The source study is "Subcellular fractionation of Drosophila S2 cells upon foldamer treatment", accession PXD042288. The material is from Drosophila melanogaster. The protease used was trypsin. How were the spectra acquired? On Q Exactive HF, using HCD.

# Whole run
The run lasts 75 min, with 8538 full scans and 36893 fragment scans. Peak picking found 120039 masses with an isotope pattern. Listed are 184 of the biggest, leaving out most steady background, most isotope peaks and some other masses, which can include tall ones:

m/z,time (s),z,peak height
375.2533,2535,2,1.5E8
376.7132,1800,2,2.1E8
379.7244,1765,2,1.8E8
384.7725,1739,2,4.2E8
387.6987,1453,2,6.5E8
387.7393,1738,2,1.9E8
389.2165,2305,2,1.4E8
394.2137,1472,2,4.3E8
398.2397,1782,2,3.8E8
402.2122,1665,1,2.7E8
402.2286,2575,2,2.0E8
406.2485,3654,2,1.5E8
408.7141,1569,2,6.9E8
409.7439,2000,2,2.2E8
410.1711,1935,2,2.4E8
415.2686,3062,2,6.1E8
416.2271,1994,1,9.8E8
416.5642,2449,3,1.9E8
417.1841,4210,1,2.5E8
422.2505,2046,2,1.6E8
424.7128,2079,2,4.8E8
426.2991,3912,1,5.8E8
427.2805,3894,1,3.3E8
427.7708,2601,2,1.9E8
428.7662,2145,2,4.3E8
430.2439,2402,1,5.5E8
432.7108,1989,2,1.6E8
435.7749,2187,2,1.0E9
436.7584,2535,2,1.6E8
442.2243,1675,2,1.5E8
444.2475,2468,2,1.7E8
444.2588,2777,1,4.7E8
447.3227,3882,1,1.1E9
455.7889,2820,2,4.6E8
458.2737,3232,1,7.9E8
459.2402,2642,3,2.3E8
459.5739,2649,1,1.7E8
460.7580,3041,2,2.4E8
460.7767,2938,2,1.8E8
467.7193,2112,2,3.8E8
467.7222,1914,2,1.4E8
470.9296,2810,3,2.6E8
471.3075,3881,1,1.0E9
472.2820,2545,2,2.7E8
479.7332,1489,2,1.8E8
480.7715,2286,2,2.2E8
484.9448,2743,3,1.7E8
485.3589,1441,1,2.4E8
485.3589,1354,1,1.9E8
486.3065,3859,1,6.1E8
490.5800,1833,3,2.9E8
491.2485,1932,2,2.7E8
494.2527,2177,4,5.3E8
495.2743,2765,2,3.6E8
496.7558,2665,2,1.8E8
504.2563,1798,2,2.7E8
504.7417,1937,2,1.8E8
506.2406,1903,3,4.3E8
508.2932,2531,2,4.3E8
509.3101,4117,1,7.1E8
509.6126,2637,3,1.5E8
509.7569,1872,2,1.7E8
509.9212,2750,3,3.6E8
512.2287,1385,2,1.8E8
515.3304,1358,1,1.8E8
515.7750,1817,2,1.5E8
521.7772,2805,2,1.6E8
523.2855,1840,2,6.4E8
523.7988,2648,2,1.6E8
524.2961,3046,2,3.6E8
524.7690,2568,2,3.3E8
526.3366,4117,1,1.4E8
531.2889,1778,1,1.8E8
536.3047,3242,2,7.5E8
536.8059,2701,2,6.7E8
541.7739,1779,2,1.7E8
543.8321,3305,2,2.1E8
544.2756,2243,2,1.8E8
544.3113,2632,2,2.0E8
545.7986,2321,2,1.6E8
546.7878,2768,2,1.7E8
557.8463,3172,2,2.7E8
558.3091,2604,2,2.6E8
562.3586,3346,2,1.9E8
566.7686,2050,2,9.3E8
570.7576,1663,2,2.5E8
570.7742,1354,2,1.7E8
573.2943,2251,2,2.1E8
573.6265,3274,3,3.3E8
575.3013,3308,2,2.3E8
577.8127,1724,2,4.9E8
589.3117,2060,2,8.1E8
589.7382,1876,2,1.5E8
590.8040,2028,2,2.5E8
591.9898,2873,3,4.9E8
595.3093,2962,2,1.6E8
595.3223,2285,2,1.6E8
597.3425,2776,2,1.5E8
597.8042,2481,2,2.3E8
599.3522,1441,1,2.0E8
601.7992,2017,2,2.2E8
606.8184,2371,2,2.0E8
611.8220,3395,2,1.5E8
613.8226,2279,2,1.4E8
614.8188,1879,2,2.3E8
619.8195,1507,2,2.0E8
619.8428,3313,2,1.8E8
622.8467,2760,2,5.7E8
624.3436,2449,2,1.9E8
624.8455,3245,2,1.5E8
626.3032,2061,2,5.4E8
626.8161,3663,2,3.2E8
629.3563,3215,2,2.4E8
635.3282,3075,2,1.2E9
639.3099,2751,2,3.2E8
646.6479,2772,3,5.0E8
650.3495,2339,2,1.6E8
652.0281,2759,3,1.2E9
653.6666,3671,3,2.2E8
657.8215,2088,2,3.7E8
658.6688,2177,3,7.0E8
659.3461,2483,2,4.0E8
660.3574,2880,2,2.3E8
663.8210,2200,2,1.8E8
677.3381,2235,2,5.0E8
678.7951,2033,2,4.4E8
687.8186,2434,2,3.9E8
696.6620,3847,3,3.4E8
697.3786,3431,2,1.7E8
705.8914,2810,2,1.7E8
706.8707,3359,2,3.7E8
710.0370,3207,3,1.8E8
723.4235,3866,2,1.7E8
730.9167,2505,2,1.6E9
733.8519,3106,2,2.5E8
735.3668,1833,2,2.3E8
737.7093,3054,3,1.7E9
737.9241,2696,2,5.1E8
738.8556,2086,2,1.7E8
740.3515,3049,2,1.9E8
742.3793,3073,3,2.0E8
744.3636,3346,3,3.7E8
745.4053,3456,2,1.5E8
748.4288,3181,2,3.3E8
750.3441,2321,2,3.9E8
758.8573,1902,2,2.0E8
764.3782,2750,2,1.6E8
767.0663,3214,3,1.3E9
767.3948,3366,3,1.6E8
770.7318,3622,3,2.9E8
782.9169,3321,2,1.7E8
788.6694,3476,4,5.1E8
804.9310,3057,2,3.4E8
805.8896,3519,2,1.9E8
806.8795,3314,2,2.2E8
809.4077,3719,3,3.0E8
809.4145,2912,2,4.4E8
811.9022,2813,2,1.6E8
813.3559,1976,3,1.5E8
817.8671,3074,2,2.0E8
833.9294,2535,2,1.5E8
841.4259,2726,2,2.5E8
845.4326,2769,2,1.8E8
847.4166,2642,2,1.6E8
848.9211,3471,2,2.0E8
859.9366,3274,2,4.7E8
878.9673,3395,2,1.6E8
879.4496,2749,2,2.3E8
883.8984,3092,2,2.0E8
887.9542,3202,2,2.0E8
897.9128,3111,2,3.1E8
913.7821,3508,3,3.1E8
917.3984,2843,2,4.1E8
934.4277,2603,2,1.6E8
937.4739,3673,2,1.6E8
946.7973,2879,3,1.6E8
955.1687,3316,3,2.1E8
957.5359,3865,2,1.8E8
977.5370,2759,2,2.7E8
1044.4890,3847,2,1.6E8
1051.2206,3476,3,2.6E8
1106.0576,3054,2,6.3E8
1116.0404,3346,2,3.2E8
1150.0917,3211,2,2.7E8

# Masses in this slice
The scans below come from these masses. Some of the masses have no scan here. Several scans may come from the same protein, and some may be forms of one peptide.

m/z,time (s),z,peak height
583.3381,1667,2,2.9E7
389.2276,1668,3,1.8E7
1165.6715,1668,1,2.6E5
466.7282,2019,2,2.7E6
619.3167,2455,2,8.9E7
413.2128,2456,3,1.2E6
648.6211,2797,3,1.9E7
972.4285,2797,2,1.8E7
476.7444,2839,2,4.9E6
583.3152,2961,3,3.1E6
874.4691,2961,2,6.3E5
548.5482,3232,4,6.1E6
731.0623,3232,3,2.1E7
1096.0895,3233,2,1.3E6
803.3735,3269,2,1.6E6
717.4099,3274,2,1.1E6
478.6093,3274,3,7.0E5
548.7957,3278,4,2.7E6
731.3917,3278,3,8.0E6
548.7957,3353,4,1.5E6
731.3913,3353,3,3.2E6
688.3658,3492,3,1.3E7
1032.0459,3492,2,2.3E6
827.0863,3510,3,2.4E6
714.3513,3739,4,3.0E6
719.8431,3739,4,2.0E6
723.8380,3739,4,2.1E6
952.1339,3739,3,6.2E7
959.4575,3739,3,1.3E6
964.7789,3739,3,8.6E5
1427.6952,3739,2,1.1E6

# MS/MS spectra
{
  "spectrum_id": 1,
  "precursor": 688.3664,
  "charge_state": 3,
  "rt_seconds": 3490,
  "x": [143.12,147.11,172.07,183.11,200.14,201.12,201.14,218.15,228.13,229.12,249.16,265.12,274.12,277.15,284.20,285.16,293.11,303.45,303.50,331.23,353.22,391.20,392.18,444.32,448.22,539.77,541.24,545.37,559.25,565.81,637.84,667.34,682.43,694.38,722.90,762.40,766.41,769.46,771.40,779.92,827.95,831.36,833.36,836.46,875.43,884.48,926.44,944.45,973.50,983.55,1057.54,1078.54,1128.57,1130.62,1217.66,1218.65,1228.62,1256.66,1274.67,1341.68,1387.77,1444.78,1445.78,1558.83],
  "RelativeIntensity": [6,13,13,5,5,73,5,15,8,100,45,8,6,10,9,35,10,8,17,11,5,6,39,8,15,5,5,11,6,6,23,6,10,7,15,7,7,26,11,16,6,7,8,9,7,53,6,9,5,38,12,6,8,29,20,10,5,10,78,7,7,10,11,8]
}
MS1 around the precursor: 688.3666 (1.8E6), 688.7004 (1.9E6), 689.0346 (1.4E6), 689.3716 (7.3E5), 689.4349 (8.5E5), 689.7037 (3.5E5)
Peptide call: VEYINGLGSFVDSHTLLAK (confidence 0.99)
Labelled peaks: y1 147.11 | NG internal 172.07 | y2-H2O 200.14 | a2 201.12 | y2 218.15 | IN internal 228.13 | b2 229.12 | YI-CO internal 249.16 | EY-CO internal 265.12 | YI internal 277.15 | ING internal 285.16 | EY internal 293.11 | y3 331.23 | YIN internal 391.20 | b3 392.18 | y4 444.32 | YING internal 448.22 | y5 545.37 | y10++ 565.81 | y12++ 637.84 | y6 682.43 | y13++ 694.38 | y14++ 722.90 | y7 769.46 | b7-H2O 771.40 | y15++ 779.92 | y16-NH3++ 827.95 | y16++ 836.46 | y8 884.48 | y18-H2O++ 973.50 | y9 983.55 | y10 1130.62 | y11 1217.66 | y12-H2O 1256.66 | y12 1274.67 | y13 1387.77 | y14 1444.78 | y14 M+1 1445.78 | y15 1558.83

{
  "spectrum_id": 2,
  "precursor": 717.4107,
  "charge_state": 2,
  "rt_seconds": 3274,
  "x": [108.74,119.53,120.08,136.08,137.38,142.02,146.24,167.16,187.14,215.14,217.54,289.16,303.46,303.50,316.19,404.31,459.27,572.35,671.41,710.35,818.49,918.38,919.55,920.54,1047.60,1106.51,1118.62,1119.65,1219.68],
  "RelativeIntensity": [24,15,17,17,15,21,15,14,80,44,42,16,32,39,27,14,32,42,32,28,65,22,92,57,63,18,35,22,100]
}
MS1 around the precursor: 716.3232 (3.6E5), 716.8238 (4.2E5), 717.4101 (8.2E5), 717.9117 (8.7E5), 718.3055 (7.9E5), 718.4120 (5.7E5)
Peptide call: TITAQTFVIAVGGR (confidence 0.99)
Labelled peaks: imm(F) 120.08 | a2 187.14 | b2 215.14 | y3 289.16 | b3 316.19 | y5 459.27 | y6 572.35 | y7 671.41 | y8 818.49 | y9 919.55 | y10 1047.60 | y11 1118.62 | y12 1219.68

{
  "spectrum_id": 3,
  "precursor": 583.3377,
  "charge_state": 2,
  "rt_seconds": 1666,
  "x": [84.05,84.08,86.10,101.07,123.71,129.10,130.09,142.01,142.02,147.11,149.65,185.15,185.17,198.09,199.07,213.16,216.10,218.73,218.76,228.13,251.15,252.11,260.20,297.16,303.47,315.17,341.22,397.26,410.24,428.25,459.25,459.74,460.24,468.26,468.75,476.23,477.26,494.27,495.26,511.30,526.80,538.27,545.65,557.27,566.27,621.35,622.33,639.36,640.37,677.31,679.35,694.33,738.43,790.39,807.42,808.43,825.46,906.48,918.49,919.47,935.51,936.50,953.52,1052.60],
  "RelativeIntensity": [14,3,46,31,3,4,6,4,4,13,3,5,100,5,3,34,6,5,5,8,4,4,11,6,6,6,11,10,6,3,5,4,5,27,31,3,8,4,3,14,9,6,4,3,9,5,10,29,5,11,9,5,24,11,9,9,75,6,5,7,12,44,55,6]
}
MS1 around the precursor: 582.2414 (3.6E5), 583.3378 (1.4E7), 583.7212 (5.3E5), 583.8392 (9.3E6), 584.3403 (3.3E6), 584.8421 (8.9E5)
Peptide call: LVQSVQNHIK (confidence 0.99)
Labelled peaks: imm(Q-NH3) 84.05 | imm(K-NH3) 84.08 | imm(L/I) 86.10 | imm(Q) 101.07 | y1-H2O 129.10 | y1-NH3 130.09 | y1 147.11 | a2 185.17 | QS-H2O internal 198.09 | b2 213.16 | QS internal 216.10 | VQ internal 228.13 | HI internal 251.15 | NH internal 252.11 | y2 260.20 | VQS-H2O internal 297.16 | VQS internal 315.17 | b3 341.22 | y3 397.26 | b4-H2O 410.24 | b4 428.25 | y8-H2O++ 468.26 | y8-NH3++ 468.75 | y8++ 477.26 | y4-NH3 494.27 | y4 511.30 | y9++ 526.80 | y5-NH3 622.33 | y5 639.36 | y6 738.43 | y7-NH3 808.43 | y7 825.46 | b8 906.48 | y8-H2O 935.51 | y8-NH3 936.50 | y8 953.52

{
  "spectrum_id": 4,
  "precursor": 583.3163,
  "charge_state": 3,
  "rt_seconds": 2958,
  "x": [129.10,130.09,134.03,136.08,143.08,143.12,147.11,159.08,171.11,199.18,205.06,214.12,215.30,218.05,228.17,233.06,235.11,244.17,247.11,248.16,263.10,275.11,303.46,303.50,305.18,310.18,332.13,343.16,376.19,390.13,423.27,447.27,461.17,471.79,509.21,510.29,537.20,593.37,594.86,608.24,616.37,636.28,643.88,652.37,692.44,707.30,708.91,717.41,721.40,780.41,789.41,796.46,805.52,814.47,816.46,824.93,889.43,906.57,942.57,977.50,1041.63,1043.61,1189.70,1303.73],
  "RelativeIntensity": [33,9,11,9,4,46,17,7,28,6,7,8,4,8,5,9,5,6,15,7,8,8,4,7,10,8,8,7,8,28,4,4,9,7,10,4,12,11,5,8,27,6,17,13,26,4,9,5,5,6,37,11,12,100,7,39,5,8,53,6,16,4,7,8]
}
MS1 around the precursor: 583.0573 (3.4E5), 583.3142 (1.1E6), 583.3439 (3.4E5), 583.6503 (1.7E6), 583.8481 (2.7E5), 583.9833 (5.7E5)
Peptide call: VAC[+58.0055]LDFVKPTPTLGTK (confidence 0.90)
Labelled peaks: y1-H2O 129.10 | y1-NH3 130.09 | a2 143.12 | y1 147.11 | GT internal 159.08 | b2 171.11 | AC[+58.0055]-CO internal 205.06 | VK internal 228.17 | AC[+58.0055] internal 233.06 | DF-CO internal 235.11 | C[+58.0055]L-CO internal 247.11 | y2 248.16 | DF internal 263.10 | C[+58.0055]L internal 275.11 | y3 305.18 | b3 332.13 | LDF internal 376.19 | C[+58.0055]LD internal 390.13 | AC[+58.0055]LD internal 461.17 | y9++ 471.79 | PTPTL internal 510.29 | C[+58.0055]LDF internal 537.20 | y11++ 594.86 | y6 616.37 | y12++ 652.37 | b6 707.30 | y13++ 708.91 | y7 717.41 | y14-H2O++ 780.41 | y14++ 789.41 | y8-H2O 796.46 | y8 814.47 | y15++ 824.93 | y9 942.57 | y10 1041.63 | y12 1303.73

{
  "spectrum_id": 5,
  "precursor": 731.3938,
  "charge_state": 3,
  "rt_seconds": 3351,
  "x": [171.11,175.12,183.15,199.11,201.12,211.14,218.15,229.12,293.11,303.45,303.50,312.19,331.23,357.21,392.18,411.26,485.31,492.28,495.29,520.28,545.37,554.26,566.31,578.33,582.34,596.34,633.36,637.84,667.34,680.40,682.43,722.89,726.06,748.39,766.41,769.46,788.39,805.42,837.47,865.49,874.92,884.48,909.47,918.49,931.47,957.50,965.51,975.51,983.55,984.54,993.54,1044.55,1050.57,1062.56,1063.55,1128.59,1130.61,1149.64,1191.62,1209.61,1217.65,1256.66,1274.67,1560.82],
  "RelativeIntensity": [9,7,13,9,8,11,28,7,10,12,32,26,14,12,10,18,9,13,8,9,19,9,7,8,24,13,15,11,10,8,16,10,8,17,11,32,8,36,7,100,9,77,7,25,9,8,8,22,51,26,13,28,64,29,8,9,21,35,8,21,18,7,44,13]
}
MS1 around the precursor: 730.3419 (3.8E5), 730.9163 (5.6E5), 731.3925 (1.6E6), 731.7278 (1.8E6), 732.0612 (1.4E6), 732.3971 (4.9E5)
Compared with scan 1, this peptide measures about 129.08 Da heavier. Recurring here: that scan's y7, y8, y9, y10, y11, y12, y12++ and y14++.
Peptide call: KVEYIN[+0.9840]GLGSFVDSHTLLAK (confidence 0.99)
Labelled peaks: GL internal 171.11 | y2-NH3 201.12 | b2-NH3 211.14 | y2 218.15 | VE internal 229.12 | EY internal 293.11 | y3 331.23 | b3 357.21 | VEY internal 392.18 | y9++ 492.28 | b4 520.28 | y5 545.37 | b5 633.36 | y12++ 637.84 | y6 682.43 | y14++ 722.89 | b6 748.39 | y7 769.46 | b7-NH3 788.39 | b7 805.42 | b16++ 874.92 | y8 884.48 | y17-H2O++ 909.47 | b8 918.49 | b17++ 931.47 | b9-H2O 957.50 | b9 975.51 | y9 983.55 | b10-H2O 1044.55 | b10 1062.56 | y10 1130.61 | b11-H2O 1191.62 | b11 1209.61 | y11 1217.65 | y12-H2O 1256.66 | y12 1274.67

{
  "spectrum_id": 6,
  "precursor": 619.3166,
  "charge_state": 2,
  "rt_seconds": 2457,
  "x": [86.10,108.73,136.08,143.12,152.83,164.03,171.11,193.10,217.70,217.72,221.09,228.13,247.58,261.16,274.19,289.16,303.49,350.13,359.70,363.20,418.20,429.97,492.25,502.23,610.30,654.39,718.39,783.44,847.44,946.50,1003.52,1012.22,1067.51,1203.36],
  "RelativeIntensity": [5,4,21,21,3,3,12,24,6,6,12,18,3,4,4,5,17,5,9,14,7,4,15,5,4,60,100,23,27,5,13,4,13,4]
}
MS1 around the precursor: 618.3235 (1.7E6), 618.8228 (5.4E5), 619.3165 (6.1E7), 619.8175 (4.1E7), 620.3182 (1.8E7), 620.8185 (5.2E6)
Peptide call: GLGYEPTVM[+15.9949]VR (confidence 0.99)
Labelled peaks: imm(L/I) 86.10 | imm(Y) 136.08 | a2 143.12 | b2 171.11 | GY-CO internal 193.10 | GY internal 221.09 | b3 228.13 | y2 274.19 | GYE internal 350.13 | y6++ 359.70 | b5-H2O 502.23 | parent-H2O++ 610.30 | y6-CH4SO 654.39 | y6 718.39 | y7-CH4SO 783.44 | y7 847.44 | y8-CH4SO 946.50 | y9-CH4SO 1003.52 | y9 1067.51

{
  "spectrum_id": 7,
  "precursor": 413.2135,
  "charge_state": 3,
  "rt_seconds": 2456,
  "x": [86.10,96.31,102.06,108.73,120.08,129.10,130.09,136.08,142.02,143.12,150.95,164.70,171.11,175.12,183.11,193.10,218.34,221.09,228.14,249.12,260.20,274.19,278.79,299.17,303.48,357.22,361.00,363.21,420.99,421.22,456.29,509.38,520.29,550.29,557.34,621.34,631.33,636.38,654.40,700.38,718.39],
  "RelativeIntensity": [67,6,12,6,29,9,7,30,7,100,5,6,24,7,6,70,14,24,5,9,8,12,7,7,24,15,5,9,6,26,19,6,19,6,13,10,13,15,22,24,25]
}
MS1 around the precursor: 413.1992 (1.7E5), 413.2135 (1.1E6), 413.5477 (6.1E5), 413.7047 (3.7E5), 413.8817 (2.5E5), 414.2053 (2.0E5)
Same neutral mass as scan 6, at another charge and at about the same time. Shared peaks include scan 6's b2, b3, y2 and y6.
Peptide call: GLGYEPTVM[+15.9949]VR (confidence 0.99)
Labelled peaks: imm(L/I) 86.10 | imm(E) 102.06 | imm(Y) 136.08 | a2 143.12 | b2 171.11 | y1 175.12 | GY-CO internal 193.10 | GY internal 221.09 | b3 228.14 | y2 274.19 | y3-CH4SO 357.22 | y3 421.22 | y4-CH4SO 456.29 | y4 520.29 | y5-CH4SO 557.34 | y5 621.34 | y6-CH4SO 654.40 | y6-H2O 700.38 | y6 718.39

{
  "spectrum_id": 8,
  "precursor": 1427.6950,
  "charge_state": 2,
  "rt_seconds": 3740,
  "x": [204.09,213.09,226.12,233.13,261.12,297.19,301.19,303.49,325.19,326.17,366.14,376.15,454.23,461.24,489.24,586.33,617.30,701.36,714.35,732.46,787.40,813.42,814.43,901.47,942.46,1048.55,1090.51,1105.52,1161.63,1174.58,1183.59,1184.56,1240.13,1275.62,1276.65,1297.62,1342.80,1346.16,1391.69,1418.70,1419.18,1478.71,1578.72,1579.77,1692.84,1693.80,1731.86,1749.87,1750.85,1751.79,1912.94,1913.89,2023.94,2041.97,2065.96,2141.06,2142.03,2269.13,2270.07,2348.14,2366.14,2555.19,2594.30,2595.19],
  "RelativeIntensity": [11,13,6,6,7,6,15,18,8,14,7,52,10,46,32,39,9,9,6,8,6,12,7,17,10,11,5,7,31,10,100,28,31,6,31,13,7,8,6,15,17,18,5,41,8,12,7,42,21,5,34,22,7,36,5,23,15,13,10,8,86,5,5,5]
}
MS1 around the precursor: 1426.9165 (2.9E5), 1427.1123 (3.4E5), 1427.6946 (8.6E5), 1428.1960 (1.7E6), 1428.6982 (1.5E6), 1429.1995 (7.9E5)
Peptide call: YPDIPGAVEYGITSDDLFSLDREPGK (confidence 0.99)
Labelled peaks: PD internal 213.09 | PGA internal 226.12 | a2 233.13 | b2 261.12 | y3 301.19 | PGAV internal 325.19 | PDI internal 326.17 | b3 376.15 | PGAVE internal 454.23 | a4 461.24 | b4 489.24 | y5 586.33 | PGAVEY internal 617.30 | y6 701.36 | b7 714.35 | b8 813.42 | y7 814.43 | y8 901.47 | b9 942.46 | y9 1048.55 | b10 1105.52 | y10 1161.63 | y22-H2O++ 1174.58 | y22++ 1183.59 | y23++ 1240.13 | b12 1275.62 | y11 1276.65 | y24++ 1297.62 | y25++ 1346.16 | y12 1391.69 | parent-H2O++ 1418.70 | parent-NH3++ 1419.18 | y13 1478.71 | b15 1578.72 | y14 1579.77 | y15 1692.84 | y16-H2O 1731.86 | y16 1749.87 | y17 1912.94 | y18-H2O 2023.94 | y18 2041.97 | y19 2141.06 | y21 2269.13 | y22-H2O 2348.14 | y22 2366.14 | y24 2594.30

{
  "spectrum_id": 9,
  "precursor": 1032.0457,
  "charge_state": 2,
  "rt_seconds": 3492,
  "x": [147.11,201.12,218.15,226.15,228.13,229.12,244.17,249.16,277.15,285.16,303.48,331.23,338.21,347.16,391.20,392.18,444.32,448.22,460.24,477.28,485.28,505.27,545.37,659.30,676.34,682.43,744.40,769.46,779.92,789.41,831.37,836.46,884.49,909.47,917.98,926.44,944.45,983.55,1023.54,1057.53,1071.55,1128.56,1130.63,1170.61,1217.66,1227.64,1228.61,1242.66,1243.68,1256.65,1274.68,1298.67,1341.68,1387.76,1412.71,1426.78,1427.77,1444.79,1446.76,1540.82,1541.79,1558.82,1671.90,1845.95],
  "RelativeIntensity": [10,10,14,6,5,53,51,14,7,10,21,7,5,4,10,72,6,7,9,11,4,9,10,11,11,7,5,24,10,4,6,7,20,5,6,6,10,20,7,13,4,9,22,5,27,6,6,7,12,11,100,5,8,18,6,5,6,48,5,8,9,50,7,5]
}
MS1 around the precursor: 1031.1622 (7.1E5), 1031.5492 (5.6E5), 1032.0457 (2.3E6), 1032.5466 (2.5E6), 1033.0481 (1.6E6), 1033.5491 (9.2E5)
Same neutral mass as scan 1, in a different charge state and at about the same time. The peaks in common include that scan's y10, y11, y12, y13, y14, y15, y15++ and y16++.
Peptide call: VEYINGLGSFVDSHTLLAK (confidence 0.99)
Labelled peaks: y1 147.11 | a2 201.12 | y2 218.15 | IN internal 228.13 | b2 229.12 | YI-CO internal 249.16 | YI internal 277.15 | ING internal 285.16 | y3 331.23 | YIN internal 391.20 | b3 392.18 | y4 444.32 | YING internal 448.22 | a4 477.28 | b4 505.27 | y5 545.37 | b6-NH3 659.30 | b6 676.34 | y6 682.43 | y7 769.46 | y15++ 779.92 | b7 789.41 | y16++ 836.46 | y8 884.49 | y17-NH3++ 909.47 | y17++ 917.98 | y9 983.55 | parent-NH3++ 1023.54 | y10 1130.63 | y11 1217.66 | y12-H2O 1256.65 | y12 1274.68 | y13 1387.76 | y14-H2O 1426.78 | y14-NH3 1427.77 | y14 1444.79 | y15-H2O 1540.82 | y15-NH3 1541.79 | y15 1558.82 | y16 1671.90 | b17 1845.95

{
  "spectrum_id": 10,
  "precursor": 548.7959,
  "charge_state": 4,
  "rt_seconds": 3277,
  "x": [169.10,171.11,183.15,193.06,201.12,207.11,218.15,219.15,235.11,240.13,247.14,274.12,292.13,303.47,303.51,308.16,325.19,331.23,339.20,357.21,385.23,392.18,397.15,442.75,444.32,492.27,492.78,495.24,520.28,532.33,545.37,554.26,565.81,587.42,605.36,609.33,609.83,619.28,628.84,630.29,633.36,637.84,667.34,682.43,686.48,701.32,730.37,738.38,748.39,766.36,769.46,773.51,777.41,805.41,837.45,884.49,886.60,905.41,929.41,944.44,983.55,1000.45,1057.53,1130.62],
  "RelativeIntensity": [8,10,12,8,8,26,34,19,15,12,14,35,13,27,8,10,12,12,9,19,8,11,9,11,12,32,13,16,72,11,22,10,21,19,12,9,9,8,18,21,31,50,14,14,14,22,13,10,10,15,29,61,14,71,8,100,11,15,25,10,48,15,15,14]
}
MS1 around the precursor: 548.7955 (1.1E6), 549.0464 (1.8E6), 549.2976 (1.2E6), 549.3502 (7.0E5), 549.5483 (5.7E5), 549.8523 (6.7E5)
The same neutral mass as scan 5, at another charge. The peaks in common include that scan's y3, y5, y6, y7, y8, y9, y10 and y12++.
Peptide call: KVEYIN[+0.9840]GLGSFVDSHTLLAK (confidence 0.99)
Labelled peaks: GL internal 171.11 | y2-NH3 201.12 | SF-CO internal 207.11 | y2 218.15 | FV-CO internal 219.15 | SF internal 235.11 | FV internal 247.14 | GSF-H2O internal 274.12 | GSF internal 292.13 | y3 331.23 | b3-H2O 339.20 | b3 357.21 | y7++ 385.23 | VEY internal 392.18 | y8++ 442.75 | y4 444.32 | b4 520.28 | y5 545.37 | y10++ 565.81 | a5 605.36 | y11++ 609.33 | y11++ M+1 609.83 | y12-H2O++ 628.84 | b5 633.36 | y12++ 637.84 | y6 682.43 | b6 748.39 | y7 769.46 | a7 777.41 | b7 805.41 | y8 884.49 | y9 983.55 | y10 1130.62

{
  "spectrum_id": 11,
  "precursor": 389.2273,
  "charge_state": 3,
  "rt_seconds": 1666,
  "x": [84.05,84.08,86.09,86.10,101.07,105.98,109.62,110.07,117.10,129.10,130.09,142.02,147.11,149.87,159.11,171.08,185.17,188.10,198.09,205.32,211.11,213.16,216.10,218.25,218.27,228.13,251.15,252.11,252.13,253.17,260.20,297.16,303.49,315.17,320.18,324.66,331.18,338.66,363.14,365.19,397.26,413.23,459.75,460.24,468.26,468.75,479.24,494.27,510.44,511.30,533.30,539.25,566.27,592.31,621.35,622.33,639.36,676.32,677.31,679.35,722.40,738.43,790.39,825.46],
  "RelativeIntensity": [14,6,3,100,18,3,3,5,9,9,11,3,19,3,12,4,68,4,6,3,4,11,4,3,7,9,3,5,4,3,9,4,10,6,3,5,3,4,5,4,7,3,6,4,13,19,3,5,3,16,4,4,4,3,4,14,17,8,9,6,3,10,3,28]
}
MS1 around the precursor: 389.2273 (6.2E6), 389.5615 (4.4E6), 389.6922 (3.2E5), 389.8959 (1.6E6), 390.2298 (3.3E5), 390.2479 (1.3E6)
The same neutral mass as scan 3, at another charge and at about the same time. Recurring here: that scan's b2, y1, y2, y3, y4, y5, y6 and y7.
Peptide call: LVQSVQNHIK (confidence 0.99)
Labelled peaks: imm(Q-NH3) 84.05 | imm(K-NH3) 84.08 | imm(L/I) 86.10 | imm(Q) 101.07 | imm(H) 110.07 | y1-H2O 129.10 | y1-NH3 130.09 | y1 147.11 | a2 185.17 | QS-CO internal 188.10 | QS-H2O internal 198.09 | b2 213.16 | QS internal 216.10 | VQ internal 228.13 | HI internal 251.15 | NH internal 252.11 | y2 260.20 | VQS-H2O internal 297.16 | VQS internal 315.17 | y5++ 320.18 | NHI internal 365.19 | y3 397.26 | y7++ 413.23 | y8-H2O++ 468.26 | y8-NH3++ 468.75 | VQNH internal 479.24 | y4-NH3 494.27 | y4 511.30 | y5-NH3 622.33 | y5 639.36 | y6 738.43 | y7 825.46

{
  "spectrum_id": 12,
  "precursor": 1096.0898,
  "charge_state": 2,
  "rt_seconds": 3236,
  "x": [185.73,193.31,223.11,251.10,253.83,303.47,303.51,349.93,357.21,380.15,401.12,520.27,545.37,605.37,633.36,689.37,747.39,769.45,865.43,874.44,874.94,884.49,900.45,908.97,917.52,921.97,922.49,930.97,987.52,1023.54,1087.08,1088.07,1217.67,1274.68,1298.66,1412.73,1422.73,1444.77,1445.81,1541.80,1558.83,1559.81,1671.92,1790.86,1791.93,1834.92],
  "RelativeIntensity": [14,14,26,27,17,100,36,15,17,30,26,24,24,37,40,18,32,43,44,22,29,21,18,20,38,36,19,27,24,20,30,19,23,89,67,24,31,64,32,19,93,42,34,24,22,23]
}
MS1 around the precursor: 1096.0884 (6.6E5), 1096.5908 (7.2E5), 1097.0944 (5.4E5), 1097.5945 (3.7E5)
Compared with scan 10, this peptide measures about 0.99 Da lighter. Shared peaks include scan 10's b3, b4, b5, y5, y7 and y8. Moved by the same mass: scan 10's b6 to 747.39.
Peptide call: KVEYINGLGSFVDSHTLLAK (confidence 0.99)
Labelled peaks: b3 357.21 | b4 520.27 | y5 545.37 | a5 605.37 | b5 633.36 | b6 747.39 | y7 769.45 | b16-H2O++ 865.43 | b16++ 874.44 | b16++ M+1 874.94 | y8 884.49 | y17-H2O++ 908.97 | b8 917.52 | b17-H2O++ 921.97 | b17++ 930.97 | b18++ 987.52 | y19-NH3++ 1023.54 | parent-H2O++ 1087.08 | y11 1217.67 | y12 1274.68 | b13 1422.73 | y14 1444.77 | y15-NH3 1541.80 | y15 1558.83 | y16 1671.92

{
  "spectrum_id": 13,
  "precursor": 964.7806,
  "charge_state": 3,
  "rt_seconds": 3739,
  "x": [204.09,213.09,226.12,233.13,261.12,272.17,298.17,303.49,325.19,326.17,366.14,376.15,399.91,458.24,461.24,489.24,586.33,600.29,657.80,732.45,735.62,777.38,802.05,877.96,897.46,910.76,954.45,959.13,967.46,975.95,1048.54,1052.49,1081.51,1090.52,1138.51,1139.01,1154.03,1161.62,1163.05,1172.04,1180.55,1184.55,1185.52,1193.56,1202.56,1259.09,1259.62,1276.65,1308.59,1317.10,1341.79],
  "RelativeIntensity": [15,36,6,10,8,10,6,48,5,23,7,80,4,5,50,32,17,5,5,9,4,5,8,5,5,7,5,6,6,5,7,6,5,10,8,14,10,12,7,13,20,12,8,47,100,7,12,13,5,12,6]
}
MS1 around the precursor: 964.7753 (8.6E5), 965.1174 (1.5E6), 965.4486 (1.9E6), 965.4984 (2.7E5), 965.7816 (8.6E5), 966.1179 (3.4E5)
Peptide call: YPDIPGAVEYGITSDDLFSLDREPGK with a calcium ion in place of two protons (+37.947 Da) (unlocalised) (confidence 0.40)
Labelled peaks: PD internal 213.09 | PGA internal 226.12 | a2 233.13 | b2 261.12 | PGAV internal 325.19 | PDI internal 326.17 | b3 376.15 | a4 461.24 | b4 489.24 | y5 586.33 | y17++ 975.95 | y9 1048.54 | y21++ 1154.03 | y10 1161.62 | y22-H2O++ 1193.56 | y22++ 1202.56 | y23++ 1259.09 | y11-NH3 1259.62 | y11 1276.65

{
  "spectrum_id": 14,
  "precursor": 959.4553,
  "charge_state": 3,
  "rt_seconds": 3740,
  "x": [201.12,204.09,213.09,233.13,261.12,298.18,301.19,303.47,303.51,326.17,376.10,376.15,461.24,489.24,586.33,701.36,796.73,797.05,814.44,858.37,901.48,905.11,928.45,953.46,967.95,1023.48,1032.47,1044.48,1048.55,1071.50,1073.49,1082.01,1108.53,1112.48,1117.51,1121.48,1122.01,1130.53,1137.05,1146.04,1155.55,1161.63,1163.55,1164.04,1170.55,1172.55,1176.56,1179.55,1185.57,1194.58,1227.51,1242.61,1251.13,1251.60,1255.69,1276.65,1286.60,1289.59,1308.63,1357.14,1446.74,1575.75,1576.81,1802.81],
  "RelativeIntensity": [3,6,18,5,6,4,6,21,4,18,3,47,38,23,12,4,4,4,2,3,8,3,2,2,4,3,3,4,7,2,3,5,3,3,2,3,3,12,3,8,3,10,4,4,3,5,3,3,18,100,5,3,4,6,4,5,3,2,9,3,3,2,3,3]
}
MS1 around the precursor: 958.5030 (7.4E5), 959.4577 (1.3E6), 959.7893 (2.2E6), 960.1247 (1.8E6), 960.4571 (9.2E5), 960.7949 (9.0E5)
Against scan 8, the neutral mass is about 21.97 Da heavier. Recurring here: scan 8's y3, y5, y6, y7, y8, y9, y10 and y11. Moved by the same mass, divided by the ion's charge: scan 8's y22++ to 1194.58, y23++ to 1251.13, y24++ to 1308.63, y25++ to 1357.14.
Peptide call: YPDIPGAVEYGITSDDLFSLDREPGK and a sodium ion in place of a proton (+21.982 Da), position not fixed by the fragments (confidence 0.90)
Labelled peaks: SL internal 201.12 | PD internal 213.09 | a2 233.13 | b2 261.12 | y3 301.19 | PDI internal 326.17 | b3 376.15 | a4 461.24 | b4 489.24 | y5 586.33 | y6 701.36 | y7 814.44 | y8 901.48 | y25+++ 905.11 | parent-H2O+++ 953.46 | y17++ 967.95 | y18-H2O++ 1023.48 | y18++ 1032.47 | y9 1048.55 | y19-NH3++ 1073.49 | y19++ 1082.01 | y20-H2O++ 1108.53 | y20++ 1117.51 | y21-H2O++ 1137.05 | y21++ 1146.04 | y10 1161.63 | y22-H2O++ 1185.57 | y22++ 1194.58 | y23-NH3++ 1242.61 | y23++ 1251.13 | y11 1276.65 | y24++ 1308.63 | y25++ 1357.14

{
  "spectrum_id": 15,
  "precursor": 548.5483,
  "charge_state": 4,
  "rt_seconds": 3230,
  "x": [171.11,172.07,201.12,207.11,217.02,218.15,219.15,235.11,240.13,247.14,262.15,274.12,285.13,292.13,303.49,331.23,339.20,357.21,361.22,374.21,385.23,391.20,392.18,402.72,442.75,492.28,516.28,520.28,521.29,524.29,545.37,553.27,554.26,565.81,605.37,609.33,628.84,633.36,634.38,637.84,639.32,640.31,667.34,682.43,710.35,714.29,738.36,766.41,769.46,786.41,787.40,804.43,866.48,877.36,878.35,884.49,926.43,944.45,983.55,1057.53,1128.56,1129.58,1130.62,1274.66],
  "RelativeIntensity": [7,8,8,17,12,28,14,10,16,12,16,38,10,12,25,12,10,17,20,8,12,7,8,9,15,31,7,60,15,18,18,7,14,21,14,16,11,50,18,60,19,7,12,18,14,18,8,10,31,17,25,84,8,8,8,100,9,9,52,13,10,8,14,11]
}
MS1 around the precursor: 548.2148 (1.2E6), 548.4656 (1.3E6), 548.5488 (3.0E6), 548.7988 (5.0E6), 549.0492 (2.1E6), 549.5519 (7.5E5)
The same neutral mass as scan 12, at another charge and at about the same time. Recurring here: that scan's b3, b4, b5, y5, y7 and y8.
Peptide call: KVEYINGLGSFVDSHTLLAK (confidence 0.99)
Labelled peaks: GL internal 171.11 | NG internal 172.07 | y2-NH3 201.12 | SF-CO internal 207.11 | y2 218.15 | FV-CO internal 219.15 | SF internal 235.11 | FV internal 247.14 | GSF-H2O internal 274.12 | GSF internal 292.13 | y3 331.23 | b3-H2O 339.20 | b3 357.21 | b6++ 374.21 | y7++ 385.23 | YIN internal 391.20 | VEY internal 392.18 | b7++ 402.72 | y8++ 442.75 | y9++ 492.28 | b4 520.28 | y5 545.37 | y10++ 565.81 | a5 605.37 | y11++ 609.33 | y12-H2O++ 628.84 | b5 633.36 | y12++ 637.84 | y6 682.43 | y7 769.46 | b7-H2O 786.41 | b7-NH3 787.40 | b7 804.43 | y8-H2O 866.48 | y8 884.49 | y9 983.55 | y10 1130.62

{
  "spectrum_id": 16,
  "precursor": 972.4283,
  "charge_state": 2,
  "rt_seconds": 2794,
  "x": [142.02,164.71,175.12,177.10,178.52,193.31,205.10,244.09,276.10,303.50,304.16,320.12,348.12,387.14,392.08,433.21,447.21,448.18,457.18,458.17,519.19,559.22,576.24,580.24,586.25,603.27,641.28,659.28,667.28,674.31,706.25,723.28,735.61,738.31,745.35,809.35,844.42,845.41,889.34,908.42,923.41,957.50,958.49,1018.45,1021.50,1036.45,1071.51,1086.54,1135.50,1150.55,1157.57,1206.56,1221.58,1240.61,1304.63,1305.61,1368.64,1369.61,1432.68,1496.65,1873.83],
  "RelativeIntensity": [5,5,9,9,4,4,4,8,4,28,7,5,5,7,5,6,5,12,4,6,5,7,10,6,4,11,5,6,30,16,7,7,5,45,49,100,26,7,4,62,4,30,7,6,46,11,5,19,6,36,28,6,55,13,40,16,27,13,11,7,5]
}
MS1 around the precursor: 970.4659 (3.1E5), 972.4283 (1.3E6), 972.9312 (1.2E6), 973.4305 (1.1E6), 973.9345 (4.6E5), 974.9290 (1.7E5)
Peptide call: GFDQQM[+15.9949]AELVAASM[+15.9949]EER (confidence 0.99)
Labelled peaks: y1 175.12 | a2 177.10 | b2 205.10 | DQ internal 244.09 | QM[+15.9949] internal 276.10 | y2 304.16 | b3 320.12 | M[+15.9949]AE internal 348.12 | y3 433.21 | b4 448.18 | DQQM[+15.9949] internal 519.19 | b5-NH3 559.22 | b5 576.24 | y4 580.24 | b6-CH4SO 659.28 | y5 667.28 | y6-CH4SO 674.31 | b6-NH3 706.25 | b6 723.28 | y6 738.31 | y7-CH4SO 745.35 | y7 809.35 | y8-CH4SO 844.42 | y8 908.42 | y9-CH4SO 957.50 | b9-H2O 1018.45 | y9 1021.50 | b9 1036.45 | b10-CH4SO 1071.51 | b10 1135.50 | y10 1150.55 | b11 1206.56 | y11 1221.58 | y12 1368.64 | y13-CH4SO 1432.68

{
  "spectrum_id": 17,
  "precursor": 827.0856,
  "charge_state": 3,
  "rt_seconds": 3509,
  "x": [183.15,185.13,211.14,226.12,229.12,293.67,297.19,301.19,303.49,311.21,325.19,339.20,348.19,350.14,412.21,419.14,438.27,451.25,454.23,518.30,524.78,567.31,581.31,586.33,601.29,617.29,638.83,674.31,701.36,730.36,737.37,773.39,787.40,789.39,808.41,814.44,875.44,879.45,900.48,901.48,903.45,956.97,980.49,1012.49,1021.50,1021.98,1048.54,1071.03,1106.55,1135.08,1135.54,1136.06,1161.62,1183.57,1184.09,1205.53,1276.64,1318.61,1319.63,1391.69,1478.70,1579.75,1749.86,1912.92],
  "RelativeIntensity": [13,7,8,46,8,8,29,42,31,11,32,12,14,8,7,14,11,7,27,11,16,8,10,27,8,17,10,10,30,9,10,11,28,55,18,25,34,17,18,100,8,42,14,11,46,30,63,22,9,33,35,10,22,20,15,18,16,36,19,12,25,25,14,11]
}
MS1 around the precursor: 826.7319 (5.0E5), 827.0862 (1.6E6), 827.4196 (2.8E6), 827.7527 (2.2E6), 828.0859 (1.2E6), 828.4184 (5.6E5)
Relative to scan 8, this peptide measures about 375.14 Da lighter. The peaks in common include that scan's y10, y11, y12, y13, y14, y16, y17 and y22++. Moved by the same mass: that scan's b7 to 339.20 (b4 here), b8 to 438.27 (b5 here), b9 to 567.31 (b6 here), b12 to 900.48 (b9 here).
Peptide call: IPGAVEYGITSDDLFSLDREPGK (confidence 0.99)
Labelled peaks: a2 183.15 | b2 211.14 | PGA internal 226.12 | VE internal 229.12 | y5++ 293.67 | y3 301.19 | a4 311.21 | PGAV internal 325.19 | b4 339.20 | LFS internal 348.19 | EYG internal 350.14 | y4-H2O 412.21 | TSDD internal 419.14 | b5 438.27 | y8++ 451.25 | y9++ 524.78 | b6 567.31 | y10++ 581.31 | y5 586.33 | PGAVEY internal 617.29 | y11++ 638.83 | y6 701.36 | b8 787.40 | y22+++ 789.39 | y7 814.44 | y16++ 875.44 | b9 900.48 | y8 901.48 | y17++ 956.97 | y18-H2O++ 1012.49 | y18++ 1021.50 | y9 1048.54 | y19++ 1071.03 | y20++ 1106.55 | y10 1161.62 | y22++ 1183.57 | y11 1276.64 | b13 1318.61 | y12 1391.69 | y13 1478.70 | y14 1579.75 | y16 1749.86 | y17 1912.92

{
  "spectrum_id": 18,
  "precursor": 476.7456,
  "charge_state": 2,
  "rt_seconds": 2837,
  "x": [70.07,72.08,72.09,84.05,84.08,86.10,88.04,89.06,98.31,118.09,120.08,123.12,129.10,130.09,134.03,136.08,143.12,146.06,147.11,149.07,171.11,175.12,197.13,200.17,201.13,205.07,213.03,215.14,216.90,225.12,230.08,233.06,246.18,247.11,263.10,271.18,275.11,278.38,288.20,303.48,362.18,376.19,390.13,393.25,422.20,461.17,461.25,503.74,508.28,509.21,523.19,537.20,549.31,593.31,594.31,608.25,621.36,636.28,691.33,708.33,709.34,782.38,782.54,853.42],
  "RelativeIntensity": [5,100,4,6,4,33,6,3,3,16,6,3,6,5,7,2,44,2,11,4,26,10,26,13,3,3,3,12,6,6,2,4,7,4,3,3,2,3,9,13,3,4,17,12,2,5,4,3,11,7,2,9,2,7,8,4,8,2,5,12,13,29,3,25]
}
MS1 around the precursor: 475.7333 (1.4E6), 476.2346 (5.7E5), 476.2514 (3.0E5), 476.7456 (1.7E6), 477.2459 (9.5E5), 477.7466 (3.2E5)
Against scan 4, the neutral mass is about 795.45 Da lighter. Recurring here: that scan's b2 and y1. Shifted by that mass: scan 4's y10 to 246.18 (y2 here), y12 to 508.28 (y4 here).
Peptide call: VAC[+58.0055]LDFVK (confidence 0.90)
Labelled peaks: imm(V) 72.08 | imm(K-NH3) 84.08 | imm(L/I) 86.10 | imm(D) 88.04 | imm(F) 120.08 | y1-H2O 129.10 | y1-NH3 130.09 | a2 143.12 | y1 147.11 | b2 171.11 | AC[+58.0055]-CO internal 205.07 | AC[+58.0055] internal 233.06 | y2 246.18 | C[+58.0055]L-CO internal 247.11 | DF internal 263.10 | C[+58.0055]L internal 275.11 | DFV internal 362.18 | LDF internal 376.19 | C[+58.0055]LD internal 390.13 | y3 393.25 | AC[+58.0055]LD internal 461.17 | y4 508.28 | C[+58.0055]LDF internal 537.20 | y5 621.36 | y6 782.38 | y7 853.42

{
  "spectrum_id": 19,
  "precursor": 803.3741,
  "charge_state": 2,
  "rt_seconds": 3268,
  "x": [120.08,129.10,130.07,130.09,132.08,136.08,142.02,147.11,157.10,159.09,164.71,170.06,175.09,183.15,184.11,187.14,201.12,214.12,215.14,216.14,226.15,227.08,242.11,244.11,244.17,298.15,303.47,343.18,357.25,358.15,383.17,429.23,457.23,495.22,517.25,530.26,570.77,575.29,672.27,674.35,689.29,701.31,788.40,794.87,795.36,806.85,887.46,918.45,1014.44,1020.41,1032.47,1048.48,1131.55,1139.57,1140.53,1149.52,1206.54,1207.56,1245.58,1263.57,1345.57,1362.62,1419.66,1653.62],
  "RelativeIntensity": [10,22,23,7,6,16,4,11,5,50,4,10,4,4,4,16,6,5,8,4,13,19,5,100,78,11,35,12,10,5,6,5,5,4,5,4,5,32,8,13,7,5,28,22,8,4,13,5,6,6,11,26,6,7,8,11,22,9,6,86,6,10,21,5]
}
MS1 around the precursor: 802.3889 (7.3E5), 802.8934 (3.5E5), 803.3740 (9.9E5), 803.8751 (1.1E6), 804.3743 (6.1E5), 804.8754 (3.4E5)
Peptide call: WGVGGTC[+58.0055]VNVGC[+58.0055]IPK (confidence 0.90)
Labelled peaks: y1-H2O 129.10 | y1-NH3 130.09 | y1 147.11 | GV internal 157.10 | imm(W) 159.09 | VN internal 214.12 | y2-H2O 226.15 | b2 244.11 | y2 244.17 | b3 343.18 | y3 357.25 | a5 429.23 | b5 457.23 | y5 575.29 | y6 674.35 | y7 788.40 | parent-NH3++ 794.87 | y8 887.46 | b10-NH3 1014.44 | y9 1048.48 | y10 1149.52 | y11 1206.54 | y12 1263.57 | b13-NH3 1345.57 | y13 1362.62 | y14 1419.66

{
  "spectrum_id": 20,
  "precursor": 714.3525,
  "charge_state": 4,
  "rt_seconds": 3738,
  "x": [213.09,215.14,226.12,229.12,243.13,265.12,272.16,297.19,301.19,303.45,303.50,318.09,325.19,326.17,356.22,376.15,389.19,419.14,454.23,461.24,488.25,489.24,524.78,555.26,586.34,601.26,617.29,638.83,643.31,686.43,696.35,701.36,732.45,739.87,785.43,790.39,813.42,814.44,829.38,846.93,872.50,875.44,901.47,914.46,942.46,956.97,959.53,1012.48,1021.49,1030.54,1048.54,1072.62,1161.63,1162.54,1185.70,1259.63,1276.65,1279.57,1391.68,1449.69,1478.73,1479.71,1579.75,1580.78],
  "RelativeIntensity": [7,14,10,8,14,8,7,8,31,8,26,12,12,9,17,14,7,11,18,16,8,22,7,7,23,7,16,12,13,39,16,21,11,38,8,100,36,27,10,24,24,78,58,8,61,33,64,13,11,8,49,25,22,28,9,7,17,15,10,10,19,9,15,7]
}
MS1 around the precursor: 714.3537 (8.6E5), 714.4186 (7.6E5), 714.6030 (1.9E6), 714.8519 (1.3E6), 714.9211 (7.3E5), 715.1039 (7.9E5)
The same neutral mass as scan 8, in a different charge state and at about the same time. The peaks in common include scan 8's y7, y8, y9, y10, y11, y12, y13 and y14.
Peptide call: YPDIPGAVEYGITSDDLFSLDREPGK (confidence 0.98)
Labelled peaks: PD internal 213.09 | IT internal 215.14 | PGA internal 226.12 | DI internal 229.12 | GIT internal 272.16 | y3 301.19 | SDD internal 318.09 | PGAV internal 325.19 | PDI internal 326.17 | b3 376.15 | TSDD internal 419.14 | PGAVE internal 454.23 | a4 461.24 | b4 489.24 | y9++ 524.78 | y5 586.34 | PGAVEY internal 617.29 | y11++ 638.83 | b6 643.31 | y12++ 696.35 | y6 701.36 | y13++ 739.87 | y14++ 790.39 | b8 813.42 | y7 814.44 | y15++ 846.93 | y16++ 875.44 | y8 901.47 | a9 914.46 | b9 942.46 | y17++ 956.97 | y18-H2O++ 1012.48 | y18++ 1021.49 | y9-H2O 1030.54 | y9 1048.54 | y10 1161.63 | b11 1162.54 | y11-NH3 1259.63 | y11 1276.65 | y12 1391.68 | y13 1478.73 | y14 1579.75

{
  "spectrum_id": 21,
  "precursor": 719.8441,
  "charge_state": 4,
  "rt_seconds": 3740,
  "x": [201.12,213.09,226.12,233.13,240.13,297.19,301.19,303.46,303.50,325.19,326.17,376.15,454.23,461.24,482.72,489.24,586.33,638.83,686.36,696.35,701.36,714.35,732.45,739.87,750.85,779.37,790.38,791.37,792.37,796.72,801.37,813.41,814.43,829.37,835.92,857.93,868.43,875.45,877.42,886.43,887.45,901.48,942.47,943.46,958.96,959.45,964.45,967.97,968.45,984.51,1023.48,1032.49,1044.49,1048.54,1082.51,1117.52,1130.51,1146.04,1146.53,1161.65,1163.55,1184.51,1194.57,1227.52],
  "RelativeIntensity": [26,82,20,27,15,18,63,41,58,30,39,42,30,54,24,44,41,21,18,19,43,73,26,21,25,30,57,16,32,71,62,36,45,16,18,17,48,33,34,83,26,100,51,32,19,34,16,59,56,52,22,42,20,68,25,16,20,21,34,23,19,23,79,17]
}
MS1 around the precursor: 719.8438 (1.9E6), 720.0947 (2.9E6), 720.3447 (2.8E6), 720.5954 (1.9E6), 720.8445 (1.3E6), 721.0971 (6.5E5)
Same neutral mass as scan 14, in a different charge state and at about the same time. The peaks in common include that scan's y8, y9, y10, y17++, y18++, y20++, y21++ and y22++.
Peptide call: YPDIPGAVEYGITSDDLFSLDREPGK and a sodium ion in place of a proton (+21.982 Da), position not fixed by the fragments (confidence 0.90)
Labelled peaks: SL internal 201.12 | PD internal 213.09 | PGA internal 226.12 | a2 233.13 | y3 301.19 | PGAV internal 325.19 | PDI internal 326.17 | b3 376.15 | PGAVE internal 454.23 | a4 461.24 | b4 489.24 | y5 586.33 | y11++ 638.83 | b7-H2O 696.35 | y6 701.36 | b7 714.35 | y13++ 750.85 | y14-H2O++ 792.37 | y22+++ 796.72 | y14++ 801.37 | b8 813.41 | y7 814.43 | y15++ 857.93 | y16-H2O++ 877.42 | y16++ 886.43 | y8 901.48 | b9 942.47 | y17-H2O++ 958.96 | y17-NH3++ 959.45 | y17++ 967.97 | y18-H2O++ 1023.48 | y18++ 1032.49 | y9 1048.54 | y20++ 1117.52 | y21++ 1146.04 | y10 1161.65 | y22++ 1194.57

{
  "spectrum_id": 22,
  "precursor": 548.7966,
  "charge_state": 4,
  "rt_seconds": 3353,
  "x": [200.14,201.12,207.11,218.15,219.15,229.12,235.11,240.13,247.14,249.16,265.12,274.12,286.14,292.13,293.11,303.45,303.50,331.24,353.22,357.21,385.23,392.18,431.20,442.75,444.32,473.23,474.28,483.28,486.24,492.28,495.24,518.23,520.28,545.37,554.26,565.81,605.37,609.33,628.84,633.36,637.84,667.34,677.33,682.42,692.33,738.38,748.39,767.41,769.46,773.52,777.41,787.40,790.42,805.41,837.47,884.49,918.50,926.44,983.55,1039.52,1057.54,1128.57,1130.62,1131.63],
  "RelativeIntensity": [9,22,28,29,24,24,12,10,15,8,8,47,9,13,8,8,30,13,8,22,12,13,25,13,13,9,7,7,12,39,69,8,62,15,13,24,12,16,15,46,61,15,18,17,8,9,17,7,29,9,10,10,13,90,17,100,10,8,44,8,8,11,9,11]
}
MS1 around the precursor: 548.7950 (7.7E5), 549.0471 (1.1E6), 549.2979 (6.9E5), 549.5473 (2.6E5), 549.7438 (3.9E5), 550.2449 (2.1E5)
Same neutral mass as scan 5, in a different charge state and at about the same time. Recurring here: scan 5's y5, y6, y7, y8, y9, y9++, y10 and y12++.
Peptide call: KVEYIN[+0.9840]GLGSFVDSHTLLAK (confidence 0.99)
Labelled peaks: y2-H2O 200.14 | y2-NH3 201.12 | SF-CO internal 207.11 | y2 218.15 | FV-CO internal 219.15 | VE internal 229.12 | SF internal 235.11 | FV internal 247.14 | EY-CO internal 265.12 | GSF-H2O internal 274.12 | IN[+0.9840]G internal 286.14 | GSF internal 292.13 | EY internal 293.11 | y3 331.24 | b3 357.21 | y7++ 385.23 | VEY internal 392.18 | y8++ 442.75 | y4 444.32 | y9-H2O++ 483.28 | y9++ 492.28 | b4 520.28 | y5 545.37 | y10++ 565.81 | a5 605.37 | y11++ 609.33 | y12-H2O++ 628.84 | b5 633.36 | y12++ 637.84 | y6 682.42 | b6 748.39 | y7 769.46 | a7 777.41 | b7-H2O 787.40 | b7 805.41 | y8 884.49 | b8 918.50 | y9 983.55 | y10 1130.62 | y10 M+1 1131.63

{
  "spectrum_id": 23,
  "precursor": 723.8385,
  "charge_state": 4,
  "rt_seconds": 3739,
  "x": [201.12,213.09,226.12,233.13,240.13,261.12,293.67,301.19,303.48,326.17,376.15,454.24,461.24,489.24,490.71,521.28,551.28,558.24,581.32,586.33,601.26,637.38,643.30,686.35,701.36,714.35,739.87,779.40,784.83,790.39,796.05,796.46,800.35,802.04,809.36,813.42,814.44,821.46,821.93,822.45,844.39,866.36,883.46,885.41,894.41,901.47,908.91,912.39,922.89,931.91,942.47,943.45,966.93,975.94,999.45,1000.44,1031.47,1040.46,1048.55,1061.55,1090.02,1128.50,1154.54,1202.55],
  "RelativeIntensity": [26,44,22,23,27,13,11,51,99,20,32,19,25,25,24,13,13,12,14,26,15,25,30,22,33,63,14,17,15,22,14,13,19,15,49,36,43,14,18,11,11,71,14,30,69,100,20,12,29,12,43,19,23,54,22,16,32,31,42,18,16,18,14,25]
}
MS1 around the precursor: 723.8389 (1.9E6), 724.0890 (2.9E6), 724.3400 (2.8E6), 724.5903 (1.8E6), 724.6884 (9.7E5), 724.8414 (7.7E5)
Against scan 20, this peptide measures about 37.94 Da heavier. The peaks in common include scan 20's b8, b9, y3, y5, y6, y7, y8 and y9. Shifted by that mass, divided by the ion's charge: scan 20's y14++ to 809.36, y16++ to 894.41, y17++ to 975.94, y18++ to 1040.46.
Peptide call: YPDIPGAVEYGITSDDLFSLDREPGK plus a potassium ion in place of a proton (+37.956 Da), site not determined (confidence 0.90)
Labelled peaks: SL internal 201.12 | PD internal 213.09 | PGA internal 226.12 | a2 233.13 | b2 261.12 | y5++ 293.67 | y3 301.19 | PDI internal 326.17 | b3 376.15 | a4 461.24 | b4 489.24 | PDIPGA internal 551.28 | y10++ 581.32 | y5 586.33 | b6 643.30 | y6 701.36 | b7 714.35 | y14-H2O++ 800.35 | y22+++ 802.04 | y14++ 809.36 | b8 813.42 | y7 814.44 | y8-H2O 883.46 | y16-H2O++ 885.41 | y16++ 894.41 | y8 901.47 | b9 942.47 | y17-H2O++ 966.93 | y17++ 975.94 | y18-H2O++ 1031.47 | y18++ 1040.46 | y9 1048.55 | y19++ 1090.02 | y22++ 1202.55

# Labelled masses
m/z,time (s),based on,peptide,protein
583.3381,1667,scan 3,LVQSVQNHIK,Trxr1
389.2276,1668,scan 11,LVQSVQNHIK,Trxr1
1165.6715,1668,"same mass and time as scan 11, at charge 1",LVQSVQNHIK,Trxr1
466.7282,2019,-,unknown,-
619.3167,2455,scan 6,GLGYEPTVM[+15.9949]VR,Trxr1 (or a close relative)
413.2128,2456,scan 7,GLGYEPTVM[+15.9949]VR,Trxr1 (or a close relative)
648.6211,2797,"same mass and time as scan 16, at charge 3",GFDQQM[+15.9949]AELVAASM[+15.9949]EER,Trxr1
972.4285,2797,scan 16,GFDQQM[+15.9949]AELVAASM[+15.9949]EER,Trxr1
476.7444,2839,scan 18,VAC[+58.0055]LDFVK,Trxr1
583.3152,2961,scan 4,VAC[+58.0055]LDFVKPTPTLGTK,Trxr1
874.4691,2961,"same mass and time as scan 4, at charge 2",VAC[+58.0055]LDFVKPTPTLGTK,Trxr1
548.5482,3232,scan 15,KVEYINGLGSFVDSHTLLAK,Trxr1
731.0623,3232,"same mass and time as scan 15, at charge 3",KVEYINGLGSFVDSHTLLAK,Trxr1
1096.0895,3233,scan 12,KVEYINGLGSFVDSHTLLAK,Trxr1
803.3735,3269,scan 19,WGVGGTC[+58.0055]VNVGC[+58.0055]IPK,Trxr1
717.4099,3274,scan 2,TITAQTFVIAVGGR,Trxr1
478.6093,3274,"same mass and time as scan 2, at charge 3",TITAQTFVIAVGGR,Trxr1
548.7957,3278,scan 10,KVEYIN[+0.9840]GLGSFVDSHTLLAK,Trxr1
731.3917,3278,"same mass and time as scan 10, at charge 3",KVEYIN[+0.9840]GLGSFVDSHTLLAK,Trxr1
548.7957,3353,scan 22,KVEYIN[+0.9840]GLGSFVDSHTLLAK,Trxr1
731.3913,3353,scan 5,KVEYIN[+0.9840]GLGSFVDSHTLLAK,Trxr1
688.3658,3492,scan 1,VEYINGLGSFVDSHTLLAK,Trxr1
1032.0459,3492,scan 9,VEYINGLGSFVDSHTLLAK,Trxr1
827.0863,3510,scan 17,IPGAVEYGITSDDLFSLDREPGK,Trxr1
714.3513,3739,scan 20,YPDIPGAVEYGITSDDLFSLDREPGK,Trxr1
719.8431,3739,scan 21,"YPDIPGAVEYGITSDDLFSLDREPGK plus a sodium ion in place of a proton (+21.982 Da), site not determined",Trxr1
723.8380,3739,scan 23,YPDIPGAVEYGITSDDLFSLDREPGK + a potassium ion in place of a proton (+37.956 Da) (site open),Trxr1
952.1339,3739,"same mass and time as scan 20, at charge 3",YPDIPGAVEYGITSDDLFSLDREPGK,Trxr1
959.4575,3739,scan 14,YPDIPGAVEYGITSDDLFSLDREPGK with a sodium ion in place of a proton (+21.982 Da) (unlocalised),Trxr1
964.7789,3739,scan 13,"YPDIPGAVEYGITSDDLFSLDREPGK and a calcium ion in place of two protons (+37.947 Da), position not fixed by the fragments (only a guess)","Trxr1, if the peptide is right"
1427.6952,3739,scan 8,YPDIPGAVEYGITSDDLFSLDREPGK,Trxr1

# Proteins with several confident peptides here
- Scans 1, 2, 3, 4, 5, 6, 7, 8, 9, 10, 11, 12, 14, 15, 16, 17, 18, 19, 20, 21, 22 and 23: 11 peptides of Thioredoxin reductase 1, mitochondrial (Trxr1, P91938). These scans cover residues 140-170, 204-213, 227-246, 253-266, 269-294, 313-323 and 329-345 of its 596 residues. 1 of the peptides could also come from a close relative. Scan 13 may belong here too.